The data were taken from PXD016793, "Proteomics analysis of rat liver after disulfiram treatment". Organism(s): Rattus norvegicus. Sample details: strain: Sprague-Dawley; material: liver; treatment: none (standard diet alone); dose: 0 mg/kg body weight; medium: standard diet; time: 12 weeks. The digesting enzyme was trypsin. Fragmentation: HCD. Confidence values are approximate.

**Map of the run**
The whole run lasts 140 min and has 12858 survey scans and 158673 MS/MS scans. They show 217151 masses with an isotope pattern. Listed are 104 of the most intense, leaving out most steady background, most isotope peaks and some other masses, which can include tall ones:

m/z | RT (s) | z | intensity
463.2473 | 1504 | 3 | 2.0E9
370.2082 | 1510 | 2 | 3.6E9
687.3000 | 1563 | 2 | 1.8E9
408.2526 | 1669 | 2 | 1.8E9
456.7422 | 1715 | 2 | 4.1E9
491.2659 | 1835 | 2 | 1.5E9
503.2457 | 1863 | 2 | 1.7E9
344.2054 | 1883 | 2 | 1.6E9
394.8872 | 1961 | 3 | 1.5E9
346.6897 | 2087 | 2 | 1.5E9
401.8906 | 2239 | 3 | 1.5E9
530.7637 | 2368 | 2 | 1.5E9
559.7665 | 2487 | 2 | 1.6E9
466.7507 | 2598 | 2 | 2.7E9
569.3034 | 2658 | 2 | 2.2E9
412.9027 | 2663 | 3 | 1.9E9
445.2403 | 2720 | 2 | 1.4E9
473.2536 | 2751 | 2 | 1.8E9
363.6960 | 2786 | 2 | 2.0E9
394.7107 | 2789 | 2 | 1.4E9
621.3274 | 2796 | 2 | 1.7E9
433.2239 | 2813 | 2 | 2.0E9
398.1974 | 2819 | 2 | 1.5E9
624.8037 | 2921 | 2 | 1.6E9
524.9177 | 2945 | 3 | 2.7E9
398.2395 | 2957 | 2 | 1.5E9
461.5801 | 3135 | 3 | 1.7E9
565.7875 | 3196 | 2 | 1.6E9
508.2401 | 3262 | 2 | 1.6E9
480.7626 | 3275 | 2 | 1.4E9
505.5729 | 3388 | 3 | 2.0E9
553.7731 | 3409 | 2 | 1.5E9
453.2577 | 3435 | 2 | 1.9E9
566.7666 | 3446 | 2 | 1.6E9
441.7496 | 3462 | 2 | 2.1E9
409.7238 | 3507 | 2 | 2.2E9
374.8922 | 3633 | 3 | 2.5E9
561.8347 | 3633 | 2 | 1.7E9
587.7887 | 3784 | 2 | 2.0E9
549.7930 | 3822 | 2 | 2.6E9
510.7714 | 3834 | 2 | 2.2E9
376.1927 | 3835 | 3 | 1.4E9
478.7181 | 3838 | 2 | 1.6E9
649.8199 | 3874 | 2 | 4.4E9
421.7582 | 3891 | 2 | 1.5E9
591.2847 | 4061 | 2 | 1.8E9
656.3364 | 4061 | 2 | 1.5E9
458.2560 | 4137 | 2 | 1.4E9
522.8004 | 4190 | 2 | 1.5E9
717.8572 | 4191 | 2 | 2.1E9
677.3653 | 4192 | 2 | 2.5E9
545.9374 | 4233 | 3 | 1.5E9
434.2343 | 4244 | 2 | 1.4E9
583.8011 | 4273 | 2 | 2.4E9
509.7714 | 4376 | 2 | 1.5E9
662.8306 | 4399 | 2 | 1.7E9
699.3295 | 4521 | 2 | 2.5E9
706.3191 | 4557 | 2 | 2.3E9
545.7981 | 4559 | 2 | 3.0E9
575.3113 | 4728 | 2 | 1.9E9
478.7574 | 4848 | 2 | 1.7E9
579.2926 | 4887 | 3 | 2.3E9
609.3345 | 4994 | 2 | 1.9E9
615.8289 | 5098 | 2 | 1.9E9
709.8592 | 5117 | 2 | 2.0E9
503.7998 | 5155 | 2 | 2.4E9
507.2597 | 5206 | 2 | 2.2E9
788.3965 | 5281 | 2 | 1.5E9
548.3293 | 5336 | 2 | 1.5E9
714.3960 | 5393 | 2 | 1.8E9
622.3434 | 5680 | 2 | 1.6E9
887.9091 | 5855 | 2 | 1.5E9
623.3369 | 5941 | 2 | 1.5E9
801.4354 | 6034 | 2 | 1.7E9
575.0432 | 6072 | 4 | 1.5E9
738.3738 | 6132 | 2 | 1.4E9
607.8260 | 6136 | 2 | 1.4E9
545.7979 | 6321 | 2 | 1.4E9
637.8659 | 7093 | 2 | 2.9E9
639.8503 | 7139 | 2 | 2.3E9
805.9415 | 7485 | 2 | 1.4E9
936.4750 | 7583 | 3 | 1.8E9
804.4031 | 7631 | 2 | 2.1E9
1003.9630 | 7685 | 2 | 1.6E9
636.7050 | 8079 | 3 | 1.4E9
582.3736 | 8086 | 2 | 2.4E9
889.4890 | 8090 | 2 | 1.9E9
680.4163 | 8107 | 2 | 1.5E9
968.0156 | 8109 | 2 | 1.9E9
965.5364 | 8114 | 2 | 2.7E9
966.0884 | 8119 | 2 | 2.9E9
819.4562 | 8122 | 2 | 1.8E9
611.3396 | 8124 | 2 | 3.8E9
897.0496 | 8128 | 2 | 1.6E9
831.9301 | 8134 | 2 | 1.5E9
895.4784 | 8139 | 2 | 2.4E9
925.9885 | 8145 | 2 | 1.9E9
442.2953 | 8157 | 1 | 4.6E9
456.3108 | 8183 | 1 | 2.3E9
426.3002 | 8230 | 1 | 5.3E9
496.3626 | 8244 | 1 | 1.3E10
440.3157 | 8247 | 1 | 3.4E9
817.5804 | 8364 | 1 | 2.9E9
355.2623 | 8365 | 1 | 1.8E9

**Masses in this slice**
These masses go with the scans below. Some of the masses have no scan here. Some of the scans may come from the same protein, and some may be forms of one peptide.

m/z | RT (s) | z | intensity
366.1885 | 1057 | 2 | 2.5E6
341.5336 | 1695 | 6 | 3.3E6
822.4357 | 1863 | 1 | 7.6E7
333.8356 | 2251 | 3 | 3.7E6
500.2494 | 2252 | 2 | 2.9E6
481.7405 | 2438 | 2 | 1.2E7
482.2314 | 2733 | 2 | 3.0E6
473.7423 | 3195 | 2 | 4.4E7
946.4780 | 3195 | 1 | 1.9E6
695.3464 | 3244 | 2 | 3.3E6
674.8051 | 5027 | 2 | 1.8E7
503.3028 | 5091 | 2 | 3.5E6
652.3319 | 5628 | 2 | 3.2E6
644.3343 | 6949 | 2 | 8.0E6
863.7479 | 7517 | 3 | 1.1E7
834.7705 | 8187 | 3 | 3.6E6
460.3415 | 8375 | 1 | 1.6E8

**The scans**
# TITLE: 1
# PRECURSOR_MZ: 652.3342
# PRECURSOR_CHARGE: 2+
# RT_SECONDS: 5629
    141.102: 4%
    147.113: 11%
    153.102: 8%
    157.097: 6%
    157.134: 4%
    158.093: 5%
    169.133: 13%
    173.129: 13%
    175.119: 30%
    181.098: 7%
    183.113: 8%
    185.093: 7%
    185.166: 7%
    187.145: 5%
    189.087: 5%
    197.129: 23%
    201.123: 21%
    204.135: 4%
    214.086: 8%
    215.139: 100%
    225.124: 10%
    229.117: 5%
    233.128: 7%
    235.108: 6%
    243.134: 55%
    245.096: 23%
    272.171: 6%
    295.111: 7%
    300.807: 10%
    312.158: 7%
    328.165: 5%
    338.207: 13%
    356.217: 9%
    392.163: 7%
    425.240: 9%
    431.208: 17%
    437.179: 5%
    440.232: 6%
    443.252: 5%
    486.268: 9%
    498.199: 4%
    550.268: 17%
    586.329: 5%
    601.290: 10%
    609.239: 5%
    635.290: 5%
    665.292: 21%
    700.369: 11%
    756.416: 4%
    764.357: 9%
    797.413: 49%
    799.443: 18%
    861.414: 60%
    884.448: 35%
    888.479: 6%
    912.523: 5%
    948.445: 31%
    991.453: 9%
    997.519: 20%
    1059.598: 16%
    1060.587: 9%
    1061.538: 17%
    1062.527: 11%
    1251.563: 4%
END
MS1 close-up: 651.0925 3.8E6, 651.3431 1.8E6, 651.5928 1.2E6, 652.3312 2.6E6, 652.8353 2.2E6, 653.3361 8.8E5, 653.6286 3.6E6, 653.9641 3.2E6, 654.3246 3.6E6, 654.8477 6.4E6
Possible identities:
- EILSPVDIM(+15.99)DR	99%
Protein: Phospholipid phosphatase 3 (Plpp3, P97544)
Ion assignments:
int(SP-28) 157.097
y1-17 158.093
int(PV-28) 169.133
int(LS-28) 173.129
y1 175.119
int(LS-18) 183.113
int(SP) 185.093
int(PV) 197.129
int(LS) 201.123
a2 215.139
b2-18 225.124
int(DI) 229.117
b2 243.134
int(PVD) 312.158
b3-18 338.207
b3 356.217
b4-18 425.240
y7^2+ 431.208
y3 437.179
b4 443.252
y4-64 486.268
y4 550.268
y5-64 601.290
y5 665.292
y6 764.357
y7-64 797.413
y7 861.414
y8-64 884.448
y8 948.445
y9 1061.538

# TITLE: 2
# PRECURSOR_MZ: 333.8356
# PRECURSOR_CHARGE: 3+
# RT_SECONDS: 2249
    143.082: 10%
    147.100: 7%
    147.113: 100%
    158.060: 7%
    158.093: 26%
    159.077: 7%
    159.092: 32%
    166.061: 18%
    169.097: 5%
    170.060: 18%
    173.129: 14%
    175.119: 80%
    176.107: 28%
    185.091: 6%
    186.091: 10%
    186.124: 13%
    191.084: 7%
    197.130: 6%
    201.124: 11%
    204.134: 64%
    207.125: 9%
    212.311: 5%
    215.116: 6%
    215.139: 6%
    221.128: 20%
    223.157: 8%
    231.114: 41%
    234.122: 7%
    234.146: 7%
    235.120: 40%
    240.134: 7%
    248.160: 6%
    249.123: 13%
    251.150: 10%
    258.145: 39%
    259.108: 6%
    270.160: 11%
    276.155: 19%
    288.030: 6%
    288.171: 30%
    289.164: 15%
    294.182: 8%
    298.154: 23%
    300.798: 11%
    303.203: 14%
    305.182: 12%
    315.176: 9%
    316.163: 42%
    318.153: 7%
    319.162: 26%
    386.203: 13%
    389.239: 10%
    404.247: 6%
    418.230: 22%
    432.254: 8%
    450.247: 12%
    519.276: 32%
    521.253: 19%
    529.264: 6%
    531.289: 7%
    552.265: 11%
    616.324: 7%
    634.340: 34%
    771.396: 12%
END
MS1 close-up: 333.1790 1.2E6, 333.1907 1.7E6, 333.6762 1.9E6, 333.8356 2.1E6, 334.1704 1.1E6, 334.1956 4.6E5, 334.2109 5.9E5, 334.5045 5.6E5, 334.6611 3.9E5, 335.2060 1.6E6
Possible identities:
- MPHLSEGTK	99%
Protein: Acyl-CoA-binding domain-containing protein 5 (Acbd5, A0FKI7)
Ion assignments:
y1 147.113
y2 248.160
y3 305.182
y7^2+ 386.203
y5 521.253
y6-18 616.324
y6 634.340
y7 771.396

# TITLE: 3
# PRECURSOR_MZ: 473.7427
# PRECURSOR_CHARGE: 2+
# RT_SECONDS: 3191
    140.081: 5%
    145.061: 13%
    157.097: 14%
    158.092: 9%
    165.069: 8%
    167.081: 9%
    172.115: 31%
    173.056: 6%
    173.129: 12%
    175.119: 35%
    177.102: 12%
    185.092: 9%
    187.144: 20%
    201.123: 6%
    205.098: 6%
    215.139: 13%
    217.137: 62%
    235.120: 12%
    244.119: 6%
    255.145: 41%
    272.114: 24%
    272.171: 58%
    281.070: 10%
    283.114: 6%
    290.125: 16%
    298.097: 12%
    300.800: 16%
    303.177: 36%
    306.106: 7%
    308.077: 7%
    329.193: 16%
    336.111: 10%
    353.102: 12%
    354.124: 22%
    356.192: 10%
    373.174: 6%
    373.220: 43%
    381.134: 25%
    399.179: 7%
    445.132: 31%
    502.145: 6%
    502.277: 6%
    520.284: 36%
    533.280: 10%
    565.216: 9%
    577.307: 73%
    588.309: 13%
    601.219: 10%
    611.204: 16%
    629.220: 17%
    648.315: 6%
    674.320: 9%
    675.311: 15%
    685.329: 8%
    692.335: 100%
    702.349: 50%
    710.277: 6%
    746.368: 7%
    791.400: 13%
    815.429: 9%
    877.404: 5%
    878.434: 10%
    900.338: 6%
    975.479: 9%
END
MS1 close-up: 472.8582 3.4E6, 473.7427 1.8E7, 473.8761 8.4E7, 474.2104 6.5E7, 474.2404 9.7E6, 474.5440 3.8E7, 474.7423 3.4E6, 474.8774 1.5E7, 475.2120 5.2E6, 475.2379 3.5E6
Possible identities:
- MLNGLDQR	99%
Protein: Retinol dehydrogenase 16 (Rdh16, P50170)
Ion assignments:
y1-17 158.092
y1 175.119
a2 217.137
y2 303.177
y5 588.309
y6-17 685.329
y6 702.349
y7 815.429
Further peaks fit a co-eluting peptide: M(+15.99)C(+57.02)HPSVDGFTPR, charge 3, m/z 473.88; its peaks: y2 272.171, y3 373.220, b3 445.132, y4 520.284, y5 577.307, b5 629.220, y6 692.335, y7 791.400, y8 878.434, b8 900.338

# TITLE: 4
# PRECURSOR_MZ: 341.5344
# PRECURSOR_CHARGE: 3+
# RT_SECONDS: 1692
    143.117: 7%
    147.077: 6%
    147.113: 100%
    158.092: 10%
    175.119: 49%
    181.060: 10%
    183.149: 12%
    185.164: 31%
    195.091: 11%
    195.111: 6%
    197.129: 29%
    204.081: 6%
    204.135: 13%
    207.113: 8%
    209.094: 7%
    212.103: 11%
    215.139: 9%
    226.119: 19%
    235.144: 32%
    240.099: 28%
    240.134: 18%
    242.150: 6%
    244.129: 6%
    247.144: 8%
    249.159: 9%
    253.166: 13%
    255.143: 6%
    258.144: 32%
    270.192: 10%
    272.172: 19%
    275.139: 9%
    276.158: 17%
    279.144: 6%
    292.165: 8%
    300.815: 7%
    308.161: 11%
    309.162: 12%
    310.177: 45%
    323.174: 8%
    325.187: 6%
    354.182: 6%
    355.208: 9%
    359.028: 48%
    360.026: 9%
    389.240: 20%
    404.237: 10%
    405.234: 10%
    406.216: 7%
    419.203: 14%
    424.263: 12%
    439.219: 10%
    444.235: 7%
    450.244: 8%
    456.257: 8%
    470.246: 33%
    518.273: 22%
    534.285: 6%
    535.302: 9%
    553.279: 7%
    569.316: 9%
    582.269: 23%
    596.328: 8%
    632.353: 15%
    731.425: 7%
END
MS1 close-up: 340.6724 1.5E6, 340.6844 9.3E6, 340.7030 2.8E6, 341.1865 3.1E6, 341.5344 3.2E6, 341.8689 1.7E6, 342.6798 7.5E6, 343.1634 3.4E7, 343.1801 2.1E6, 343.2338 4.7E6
Possible identities:
- KYVDKLEK	70%
- other	30%
Protein: Ubiquitin carboxyl-terminal hydrolase (Usp5, A6ILL7), if the peptide is right
Ion assignments:
y1 147.113
y2-18 258.144
b2-17 275.139
y2 276.158
b2 292.165
b5-17^2+ 309.162
y3 389.240
y5 632.353
y6 731.425

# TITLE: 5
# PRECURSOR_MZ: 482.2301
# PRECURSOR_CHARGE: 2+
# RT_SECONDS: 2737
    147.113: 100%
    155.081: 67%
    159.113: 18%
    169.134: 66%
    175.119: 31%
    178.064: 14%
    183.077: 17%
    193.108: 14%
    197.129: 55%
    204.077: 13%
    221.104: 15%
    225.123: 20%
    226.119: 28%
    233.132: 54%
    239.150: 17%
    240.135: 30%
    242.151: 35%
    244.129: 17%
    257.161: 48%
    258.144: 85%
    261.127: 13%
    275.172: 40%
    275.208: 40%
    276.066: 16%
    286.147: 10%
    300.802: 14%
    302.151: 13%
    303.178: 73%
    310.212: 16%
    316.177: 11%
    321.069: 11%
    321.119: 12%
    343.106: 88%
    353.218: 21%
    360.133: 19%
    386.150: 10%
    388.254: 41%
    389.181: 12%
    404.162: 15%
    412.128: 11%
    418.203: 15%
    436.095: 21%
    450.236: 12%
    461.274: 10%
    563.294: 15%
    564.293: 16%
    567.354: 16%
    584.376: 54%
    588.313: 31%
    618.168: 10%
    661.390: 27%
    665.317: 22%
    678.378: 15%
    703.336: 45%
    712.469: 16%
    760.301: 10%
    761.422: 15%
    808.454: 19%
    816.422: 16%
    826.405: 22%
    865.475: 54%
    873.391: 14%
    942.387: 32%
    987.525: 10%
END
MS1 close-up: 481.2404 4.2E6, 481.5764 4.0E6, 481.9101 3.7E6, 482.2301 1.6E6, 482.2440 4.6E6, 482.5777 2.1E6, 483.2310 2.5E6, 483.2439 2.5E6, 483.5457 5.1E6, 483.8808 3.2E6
Relative to scan 3, the neutral mass is about 16.97 Da heavier. The peaks in common include scan 3's y1, y2 and y5.
Possible identities:
- M(+15.99)LN(+0.98)GLDQR	99%
Protein: Retinol dehydrogenase 16 (Rdh16, P50170)
Ion assignments:
y1 175.119
b2-64 197.129
a2 233.132
b2 261.127
y2-17 286.147
y2 303.178
y3 418.203
parent-64^2+ 450.236
y5 588.313
y6 703.336
y7 816.422

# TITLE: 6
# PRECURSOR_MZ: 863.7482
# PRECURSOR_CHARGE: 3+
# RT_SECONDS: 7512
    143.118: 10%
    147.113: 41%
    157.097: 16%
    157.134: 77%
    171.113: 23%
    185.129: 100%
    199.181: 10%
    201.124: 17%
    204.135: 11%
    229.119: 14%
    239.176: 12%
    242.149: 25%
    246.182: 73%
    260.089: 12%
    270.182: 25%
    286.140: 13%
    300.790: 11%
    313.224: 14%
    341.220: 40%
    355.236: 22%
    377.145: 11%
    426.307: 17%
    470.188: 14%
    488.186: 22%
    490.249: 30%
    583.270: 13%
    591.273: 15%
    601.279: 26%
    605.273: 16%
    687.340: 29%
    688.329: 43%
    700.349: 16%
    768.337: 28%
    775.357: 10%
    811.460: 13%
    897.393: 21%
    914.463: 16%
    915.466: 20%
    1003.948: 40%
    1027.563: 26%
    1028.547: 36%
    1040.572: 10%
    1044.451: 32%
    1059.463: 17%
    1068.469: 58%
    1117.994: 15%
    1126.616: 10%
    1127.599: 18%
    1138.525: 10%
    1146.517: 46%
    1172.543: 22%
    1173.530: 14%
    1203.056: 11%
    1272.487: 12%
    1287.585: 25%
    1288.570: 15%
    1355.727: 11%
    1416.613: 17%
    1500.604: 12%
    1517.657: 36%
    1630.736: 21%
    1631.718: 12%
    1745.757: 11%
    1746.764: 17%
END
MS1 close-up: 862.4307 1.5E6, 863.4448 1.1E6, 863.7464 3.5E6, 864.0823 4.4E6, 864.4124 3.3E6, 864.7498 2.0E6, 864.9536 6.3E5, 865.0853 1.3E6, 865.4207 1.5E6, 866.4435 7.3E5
Possible identities:
- LAIGVEGGFDLTEDKFEYDEDVK	99%
Protein: Ubiquitin carboxyl-terminal hydrolase (Usp5, A6ILL7)
Ion assignments:
int(IG-28) 143.118
y1 147.113
int(GV) 157.097
a2 157.134
int(IG) 171.113
b2 185.129
int(VE-28) 201.124
int(VE) 229.119
int(AIG) 242.149
y2 246.182
int(IGV) 270.182
int(GVE) 286.140
int(AIGV) 341.220
b4 355.236
int(GGFD) 377.145
y4 490.249
y5 605.273
y6 768.337
y7 897.393
y17^2+ 1003.948
y8 1044.451
y18-18^2+ 1059.463
y18^2+ 1068.469
y19^2+ 1117.994
y20^2+ 1146.517
y9 1172.543
y21^2+ 1203.056
y10 1287.585
y11 1416.613
y12 1517.657
y13 1630.736
y14 1745.757
y14 isotope 1746.764
Further peaks fit a co-eluting peptide: DGSIDLVINLPNNNTK, charge 2, m/z 863.95; its peaks: b3 260.089, b6 601.279, y6 687.340, b7 700.349, y8 914.463, y10 1126.616

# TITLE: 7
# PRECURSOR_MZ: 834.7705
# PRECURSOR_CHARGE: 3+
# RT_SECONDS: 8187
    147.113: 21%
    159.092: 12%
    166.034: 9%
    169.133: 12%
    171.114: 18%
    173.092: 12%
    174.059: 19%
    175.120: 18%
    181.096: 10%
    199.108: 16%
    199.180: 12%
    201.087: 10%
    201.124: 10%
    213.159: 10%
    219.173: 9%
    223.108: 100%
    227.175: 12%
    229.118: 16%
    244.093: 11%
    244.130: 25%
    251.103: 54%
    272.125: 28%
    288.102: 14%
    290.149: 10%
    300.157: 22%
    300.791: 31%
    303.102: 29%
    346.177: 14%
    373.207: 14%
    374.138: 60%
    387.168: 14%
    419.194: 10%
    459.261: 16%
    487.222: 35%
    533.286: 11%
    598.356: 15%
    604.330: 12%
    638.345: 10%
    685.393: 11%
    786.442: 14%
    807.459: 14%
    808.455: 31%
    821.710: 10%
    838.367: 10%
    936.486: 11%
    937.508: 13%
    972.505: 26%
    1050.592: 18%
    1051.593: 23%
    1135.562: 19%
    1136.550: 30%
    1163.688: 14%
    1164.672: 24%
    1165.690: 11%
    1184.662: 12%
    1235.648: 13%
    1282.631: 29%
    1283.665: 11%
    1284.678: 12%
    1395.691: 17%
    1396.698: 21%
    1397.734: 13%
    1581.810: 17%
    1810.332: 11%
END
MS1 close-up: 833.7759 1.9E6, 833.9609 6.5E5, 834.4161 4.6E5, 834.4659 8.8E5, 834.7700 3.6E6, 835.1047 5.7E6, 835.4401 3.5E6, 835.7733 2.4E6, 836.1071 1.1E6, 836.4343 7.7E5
Possible identities:
- SYLPTFLVDALFYWTSPKPEK	99%
Protein: Retinol dehydrogenase 16 (Rdh16, P50170)
Ion assignments:
y1 147.113
imm W 159.092
a2 223.108
b2 251.103
int(DAL) 300.157
b3-18 346.177
y3 373.207
int(LPTF) 459.261
y5 598.356
y6 685.393
y7 786.442
y8 972.505
y9 1135.562
y10 1282.631
y13 1581.810

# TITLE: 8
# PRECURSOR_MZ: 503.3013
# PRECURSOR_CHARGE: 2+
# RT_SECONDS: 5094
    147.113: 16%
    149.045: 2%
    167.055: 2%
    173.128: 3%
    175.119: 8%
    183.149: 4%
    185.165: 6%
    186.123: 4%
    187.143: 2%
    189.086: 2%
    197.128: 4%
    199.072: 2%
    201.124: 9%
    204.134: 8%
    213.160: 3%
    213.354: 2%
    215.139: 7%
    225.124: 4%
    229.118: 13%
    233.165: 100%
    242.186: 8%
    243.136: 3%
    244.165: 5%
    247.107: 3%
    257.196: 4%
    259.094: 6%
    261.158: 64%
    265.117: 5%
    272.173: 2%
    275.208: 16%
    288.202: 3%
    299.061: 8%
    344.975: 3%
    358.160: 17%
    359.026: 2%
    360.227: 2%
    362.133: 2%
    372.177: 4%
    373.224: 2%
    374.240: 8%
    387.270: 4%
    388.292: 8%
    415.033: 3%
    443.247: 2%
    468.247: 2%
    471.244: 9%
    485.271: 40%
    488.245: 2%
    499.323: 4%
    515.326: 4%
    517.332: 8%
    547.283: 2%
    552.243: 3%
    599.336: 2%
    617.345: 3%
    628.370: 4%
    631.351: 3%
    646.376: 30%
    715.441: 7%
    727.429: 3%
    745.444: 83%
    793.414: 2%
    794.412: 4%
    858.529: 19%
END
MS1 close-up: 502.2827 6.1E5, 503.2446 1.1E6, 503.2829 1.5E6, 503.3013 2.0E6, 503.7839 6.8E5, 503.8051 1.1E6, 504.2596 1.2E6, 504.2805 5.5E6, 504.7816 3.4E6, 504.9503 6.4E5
Possible identities:
- FLVEEKIK	95%
Protein: Ubiquitin carboxyl-terminal hydrolase (Usp5, A6ILL7)
Ion assignments:
y1 147.113
int(LV-28) 185.165
int(VE-28) 201.124
int(LV) 213.160
int(VE) 229.118
a2 233.165
y2-18 242.186
int(EE) 259.094
b2 261.158
int(VEE) 358.160
b3 360.227
y6^2+ 373.224
y3 388.292
int(LVEE) 471.244
y4-18 499.323
y4 517.332
y5-18 628.370
y5 646.376
y6-18 727.429
y6 745.444
y7 858.529

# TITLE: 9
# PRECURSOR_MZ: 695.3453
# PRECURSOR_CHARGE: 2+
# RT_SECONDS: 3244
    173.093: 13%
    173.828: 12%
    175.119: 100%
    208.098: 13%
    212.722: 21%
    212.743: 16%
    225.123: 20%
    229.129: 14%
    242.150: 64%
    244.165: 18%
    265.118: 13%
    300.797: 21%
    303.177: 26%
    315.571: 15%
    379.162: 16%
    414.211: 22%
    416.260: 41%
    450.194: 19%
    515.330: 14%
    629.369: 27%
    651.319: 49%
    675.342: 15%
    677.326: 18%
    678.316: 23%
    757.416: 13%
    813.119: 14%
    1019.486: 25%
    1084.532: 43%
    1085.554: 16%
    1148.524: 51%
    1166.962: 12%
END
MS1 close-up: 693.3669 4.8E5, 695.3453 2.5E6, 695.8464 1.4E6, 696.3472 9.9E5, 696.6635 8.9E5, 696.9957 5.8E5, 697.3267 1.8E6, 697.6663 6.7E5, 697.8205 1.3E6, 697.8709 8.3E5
Possible identities:
- LQEDM(+15.99)QNVLQR	99%
Protein: Acyl-CoA-binding domain-containing protein 5 (Acbd5, A0FKI7)
Ion assignments:
y1 175.119
b2-17 225.123
b2 242.150
y2 303.177
y3 416.260
y4 515.330
y5 629.369
y8 1019.486
y9-64 1084.532
y9 1148.524

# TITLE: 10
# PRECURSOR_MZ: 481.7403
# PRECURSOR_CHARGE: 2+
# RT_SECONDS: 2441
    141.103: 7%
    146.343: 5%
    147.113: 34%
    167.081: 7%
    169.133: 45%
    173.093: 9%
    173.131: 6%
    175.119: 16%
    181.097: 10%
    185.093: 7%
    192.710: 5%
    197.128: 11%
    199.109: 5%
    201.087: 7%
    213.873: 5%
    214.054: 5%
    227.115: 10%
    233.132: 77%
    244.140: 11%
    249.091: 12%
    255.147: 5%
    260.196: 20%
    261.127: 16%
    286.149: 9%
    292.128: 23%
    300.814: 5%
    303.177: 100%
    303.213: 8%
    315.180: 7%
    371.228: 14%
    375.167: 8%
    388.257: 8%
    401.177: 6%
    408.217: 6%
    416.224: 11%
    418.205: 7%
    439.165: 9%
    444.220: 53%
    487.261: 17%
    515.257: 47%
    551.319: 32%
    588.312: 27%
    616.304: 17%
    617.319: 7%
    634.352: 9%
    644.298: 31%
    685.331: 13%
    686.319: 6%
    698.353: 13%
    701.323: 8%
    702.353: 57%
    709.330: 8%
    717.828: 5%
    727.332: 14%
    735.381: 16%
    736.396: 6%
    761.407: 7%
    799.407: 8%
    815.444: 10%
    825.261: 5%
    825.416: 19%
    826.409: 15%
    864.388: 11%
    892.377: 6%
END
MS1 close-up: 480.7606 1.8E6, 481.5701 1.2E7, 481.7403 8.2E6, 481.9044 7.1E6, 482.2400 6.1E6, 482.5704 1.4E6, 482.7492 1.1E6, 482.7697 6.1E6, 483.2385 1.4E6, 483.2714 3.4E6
Against scan 5, this peptide measures about 0.98 Da lighter. Shared peaks include that scan's b2, y1, y2, y3 and y5. Shifted by that mass: scan 5's y6 to 702.353, y7 to 815.444.
Possible identities:
- M(+15.99)LNGLDQR	99%
Protein: Retinol dehydrogenase 16 (Rdh16, P50170)
Ion assignments:
y1 175.119
b2-64 197.128
a2 233.132
b2 261.127
y2-17 286.149
y2 303.177
b3 375.167
y3-17 401.177
y7^2+ 408.217
y3 418.205
y5 588.312
y6-17 685.331
y6 702.353
y7 815.444
Further peaks fit a co-eluting peptide: SRAEAETM(+15.99)YQIK, charge 3, m/z 481.57; its peaks: y1 147.113, b2 244.140, y2 260.196, b3 315.180, y3 388.257, b4 444.220, b5 515.257, y4 551.319, b6 644.298, y5 698.353, y6 799.407, b8 892.377

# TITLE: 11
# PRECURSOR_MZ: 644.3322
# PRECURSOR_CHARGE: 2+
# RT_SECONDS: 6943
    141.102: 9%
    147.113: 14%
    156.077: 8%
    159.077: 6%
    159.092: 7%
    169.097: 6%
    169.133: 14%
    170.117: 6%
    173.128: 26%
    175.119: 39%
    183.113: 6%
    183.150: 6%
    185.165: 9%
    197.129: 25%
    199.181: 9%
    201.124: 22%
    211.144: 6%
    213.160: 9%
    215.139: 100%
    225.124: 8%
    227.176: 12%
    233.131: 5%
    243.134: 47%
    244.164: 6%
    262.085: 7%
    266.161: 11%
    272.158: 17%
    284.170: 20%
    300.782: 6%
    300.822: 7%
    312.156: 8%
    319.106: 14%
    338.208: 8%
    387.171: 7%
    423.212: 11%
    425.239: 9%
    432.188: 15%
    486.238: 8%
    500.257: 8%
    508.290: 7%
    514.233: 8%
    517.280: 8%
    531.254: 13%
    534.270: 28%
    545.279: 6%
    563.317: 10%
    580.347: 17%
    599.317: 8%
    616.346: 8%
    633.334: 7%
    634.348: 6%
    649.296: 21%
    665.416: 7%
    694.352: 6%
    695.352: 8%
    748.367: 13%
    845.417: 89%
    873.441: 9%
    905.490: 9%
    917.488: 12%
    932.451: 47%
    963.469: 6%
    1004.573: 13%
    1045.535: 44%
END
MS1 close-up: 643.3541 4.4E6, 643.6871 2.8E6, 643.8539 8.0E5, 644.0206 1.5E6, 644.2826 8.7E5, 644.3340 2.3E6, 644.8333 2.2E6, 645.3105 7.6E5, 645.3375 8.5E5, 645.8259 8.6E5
Relative to scan 1, the neutral mass is about 16.00 Da lighter. Shared peaks include that scan's b2 and y1. Shifted by that mass, divided by the ion's charge: that scan's y4 to 534.270, y5 to 649.296, y6 to 748.367, y7 to 845.417, y7^2+ to 423.212.
Possible identities:
- EILSPVDIMDR	99%
Protein: Phospholipid phosphatase 3 (Plpp3, P97544)
Ion assignments:
int(PV-28) 169.133
int(LS-28) 173.128
y1 175.119
int(LS-18) 183.113
int(PV) 197.129
int(IL-28) 199.181
int(LS) 201.124
a2 215.139
b2-18 225.124
int(IL) 227.176
b2 243.134
int(PVD) 312.156
b3-18 338.208
y7^2+ 423.212
b4-18 425.239
y4 534.270
y5 649.296
y6 748.367
y7 845.417
y8 932.451
y9 1045.535

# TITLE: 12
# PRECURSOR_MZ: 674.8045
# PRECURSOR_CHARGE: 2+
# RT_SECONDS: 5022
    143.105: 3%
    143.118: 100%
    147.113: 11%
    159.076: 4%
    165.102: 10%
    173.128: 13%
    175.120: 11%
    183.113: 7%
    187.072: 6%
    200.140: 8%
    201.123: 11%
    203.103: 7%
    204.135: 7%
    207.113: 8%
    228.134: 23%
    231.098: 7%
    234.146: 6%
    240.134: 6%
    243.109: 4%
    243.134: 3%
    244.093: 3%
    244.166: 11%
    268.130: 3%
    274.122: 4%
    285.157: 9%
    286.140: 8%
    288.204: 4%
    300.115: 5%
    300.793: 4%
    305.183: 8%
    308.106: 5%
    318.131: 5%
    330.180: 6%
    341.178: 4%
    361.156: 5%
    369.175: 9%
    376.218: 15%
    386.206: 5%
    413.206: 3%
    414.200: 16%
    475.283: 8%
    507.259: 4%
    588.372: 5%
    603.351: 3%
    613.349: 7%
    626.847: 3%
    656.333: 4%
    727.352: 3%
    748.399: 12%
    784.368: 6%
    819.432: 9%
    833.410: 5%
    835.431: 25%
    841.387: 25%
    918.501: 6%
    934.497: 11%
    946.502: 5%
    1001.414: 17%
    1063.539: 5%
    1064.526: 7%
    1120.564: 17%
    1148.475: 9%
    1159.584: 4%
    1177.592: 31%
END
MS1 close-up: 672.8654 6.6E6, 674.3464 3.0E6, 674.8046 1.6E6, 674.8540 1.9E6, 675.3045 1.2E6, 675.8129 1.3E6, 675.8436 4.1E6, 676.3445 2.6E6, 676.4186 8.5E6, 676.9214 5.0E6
Possible identities:
- LSFC(+57.02)GGGYC(+57.02)ISK	99%
Protein: Retinol dehydrogenase 16 (Rdh16, P50170)
Ion assignments:
y1 147.113
a2 173.128
b2-18 183.113
b2 201.123
y2 234.146
b3-18 330.180
y4 507.259
y6 727.352
y7 784.368
y8 841.387
y9 1001.414
y10 1148.475

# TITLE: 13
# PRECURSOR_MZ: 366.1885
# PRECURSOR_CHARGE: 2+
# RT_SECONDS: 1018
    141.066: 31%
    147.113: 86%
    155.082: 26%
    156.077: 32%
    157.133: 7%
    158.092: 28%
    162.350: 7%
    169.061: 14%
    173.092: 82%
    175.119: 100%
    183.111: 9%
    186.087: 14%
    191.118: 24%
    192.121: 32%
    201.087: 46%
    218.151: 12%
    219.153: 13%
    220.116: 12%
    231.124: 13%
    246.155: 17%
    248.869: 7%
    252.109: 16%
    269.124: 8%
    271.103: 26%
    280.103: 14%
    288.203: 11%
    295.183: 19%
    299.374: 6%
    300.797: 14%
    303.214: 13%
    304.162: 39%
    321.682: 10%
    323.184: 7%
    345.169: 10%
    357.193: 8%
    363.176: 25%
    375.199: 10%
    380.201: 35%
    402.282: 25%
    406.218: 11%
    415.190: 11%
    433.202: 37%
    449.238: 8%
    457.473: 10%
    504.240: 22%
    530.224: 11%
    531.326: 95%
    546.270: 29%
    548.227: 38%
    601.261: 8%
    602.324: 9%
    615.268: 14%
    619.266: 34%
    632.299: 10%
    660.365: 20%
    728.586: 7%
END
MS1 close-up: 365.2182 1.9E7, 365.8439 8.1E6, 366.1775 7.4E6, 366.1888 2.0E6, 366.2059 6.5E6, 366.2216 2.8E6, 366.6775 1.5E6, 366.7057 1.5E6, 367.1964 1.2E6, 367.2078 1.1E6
Possible identities: not identified

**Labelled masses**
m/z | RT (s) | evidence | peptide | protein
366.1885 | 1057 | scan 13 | unknown | -
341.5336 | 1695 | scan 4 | KYVDKLEK (uncertain) | Usp5, if the peptide is right
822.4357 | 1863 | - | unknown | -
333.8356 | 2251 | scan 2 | MPHLSEGTK | Acbd5
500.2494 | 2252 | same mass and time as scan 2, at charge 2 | MPHLSEGTK | Acbd5
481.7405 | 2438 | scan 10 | M(+15.99)LNGLDQR | Rdh16
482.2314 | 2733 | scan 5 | M(+15.99)LN(+0.98)GLDQR | Rdh16
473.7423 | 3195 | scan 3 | MLNGLDQR | Rdh16
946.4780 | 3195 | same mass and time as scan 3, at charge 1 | MLNGLDQR | Rdh16
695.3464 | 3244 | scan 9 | LQEDM(+15.99)QNVLQR | Acbd5
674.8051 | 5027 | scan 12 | LSFC(+57.02)GGGYC(+57.02)ISK | Rdh16
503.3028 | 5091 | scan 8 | FLVEEKIK | Usp5
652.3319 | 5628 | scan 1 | EILSPVDIM(+15.99)DR | Plpp3
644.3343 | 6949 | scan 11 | EILSPVDIMDR | Plpp3
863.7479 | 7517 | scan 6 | LAIGVEGGFDLTEDKFEYDEDVK | Usp5
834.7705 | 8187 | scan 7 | SYLPTFLVDALFYWTSPKPEK | Rdh16
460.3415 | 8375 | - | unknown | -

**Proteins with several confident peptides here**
- Scans 2 and 9: 2 peptides of Acyl-CoA-binding domain-containing protein 5 (Acbd5, A0FKI7). These scans cover residues 389-397 and 431-441 of its 506 residues.
- Scans 3, 5, 7, 10 and 12: 3 peptides of Retinol dehydrogenase 16 (Rdh16, P50170). These scans cover residues 169-180, 249-256 and 295-315 of its 317 residues.
- Scans 6 and 8: 2 peptides of Ubiquitin carboxyl-terminal hydrolase (Usp5, A6ILL7). These scans cover residues 99-121 and 463-470 of its 858 residues. Scan 4 may belong here too.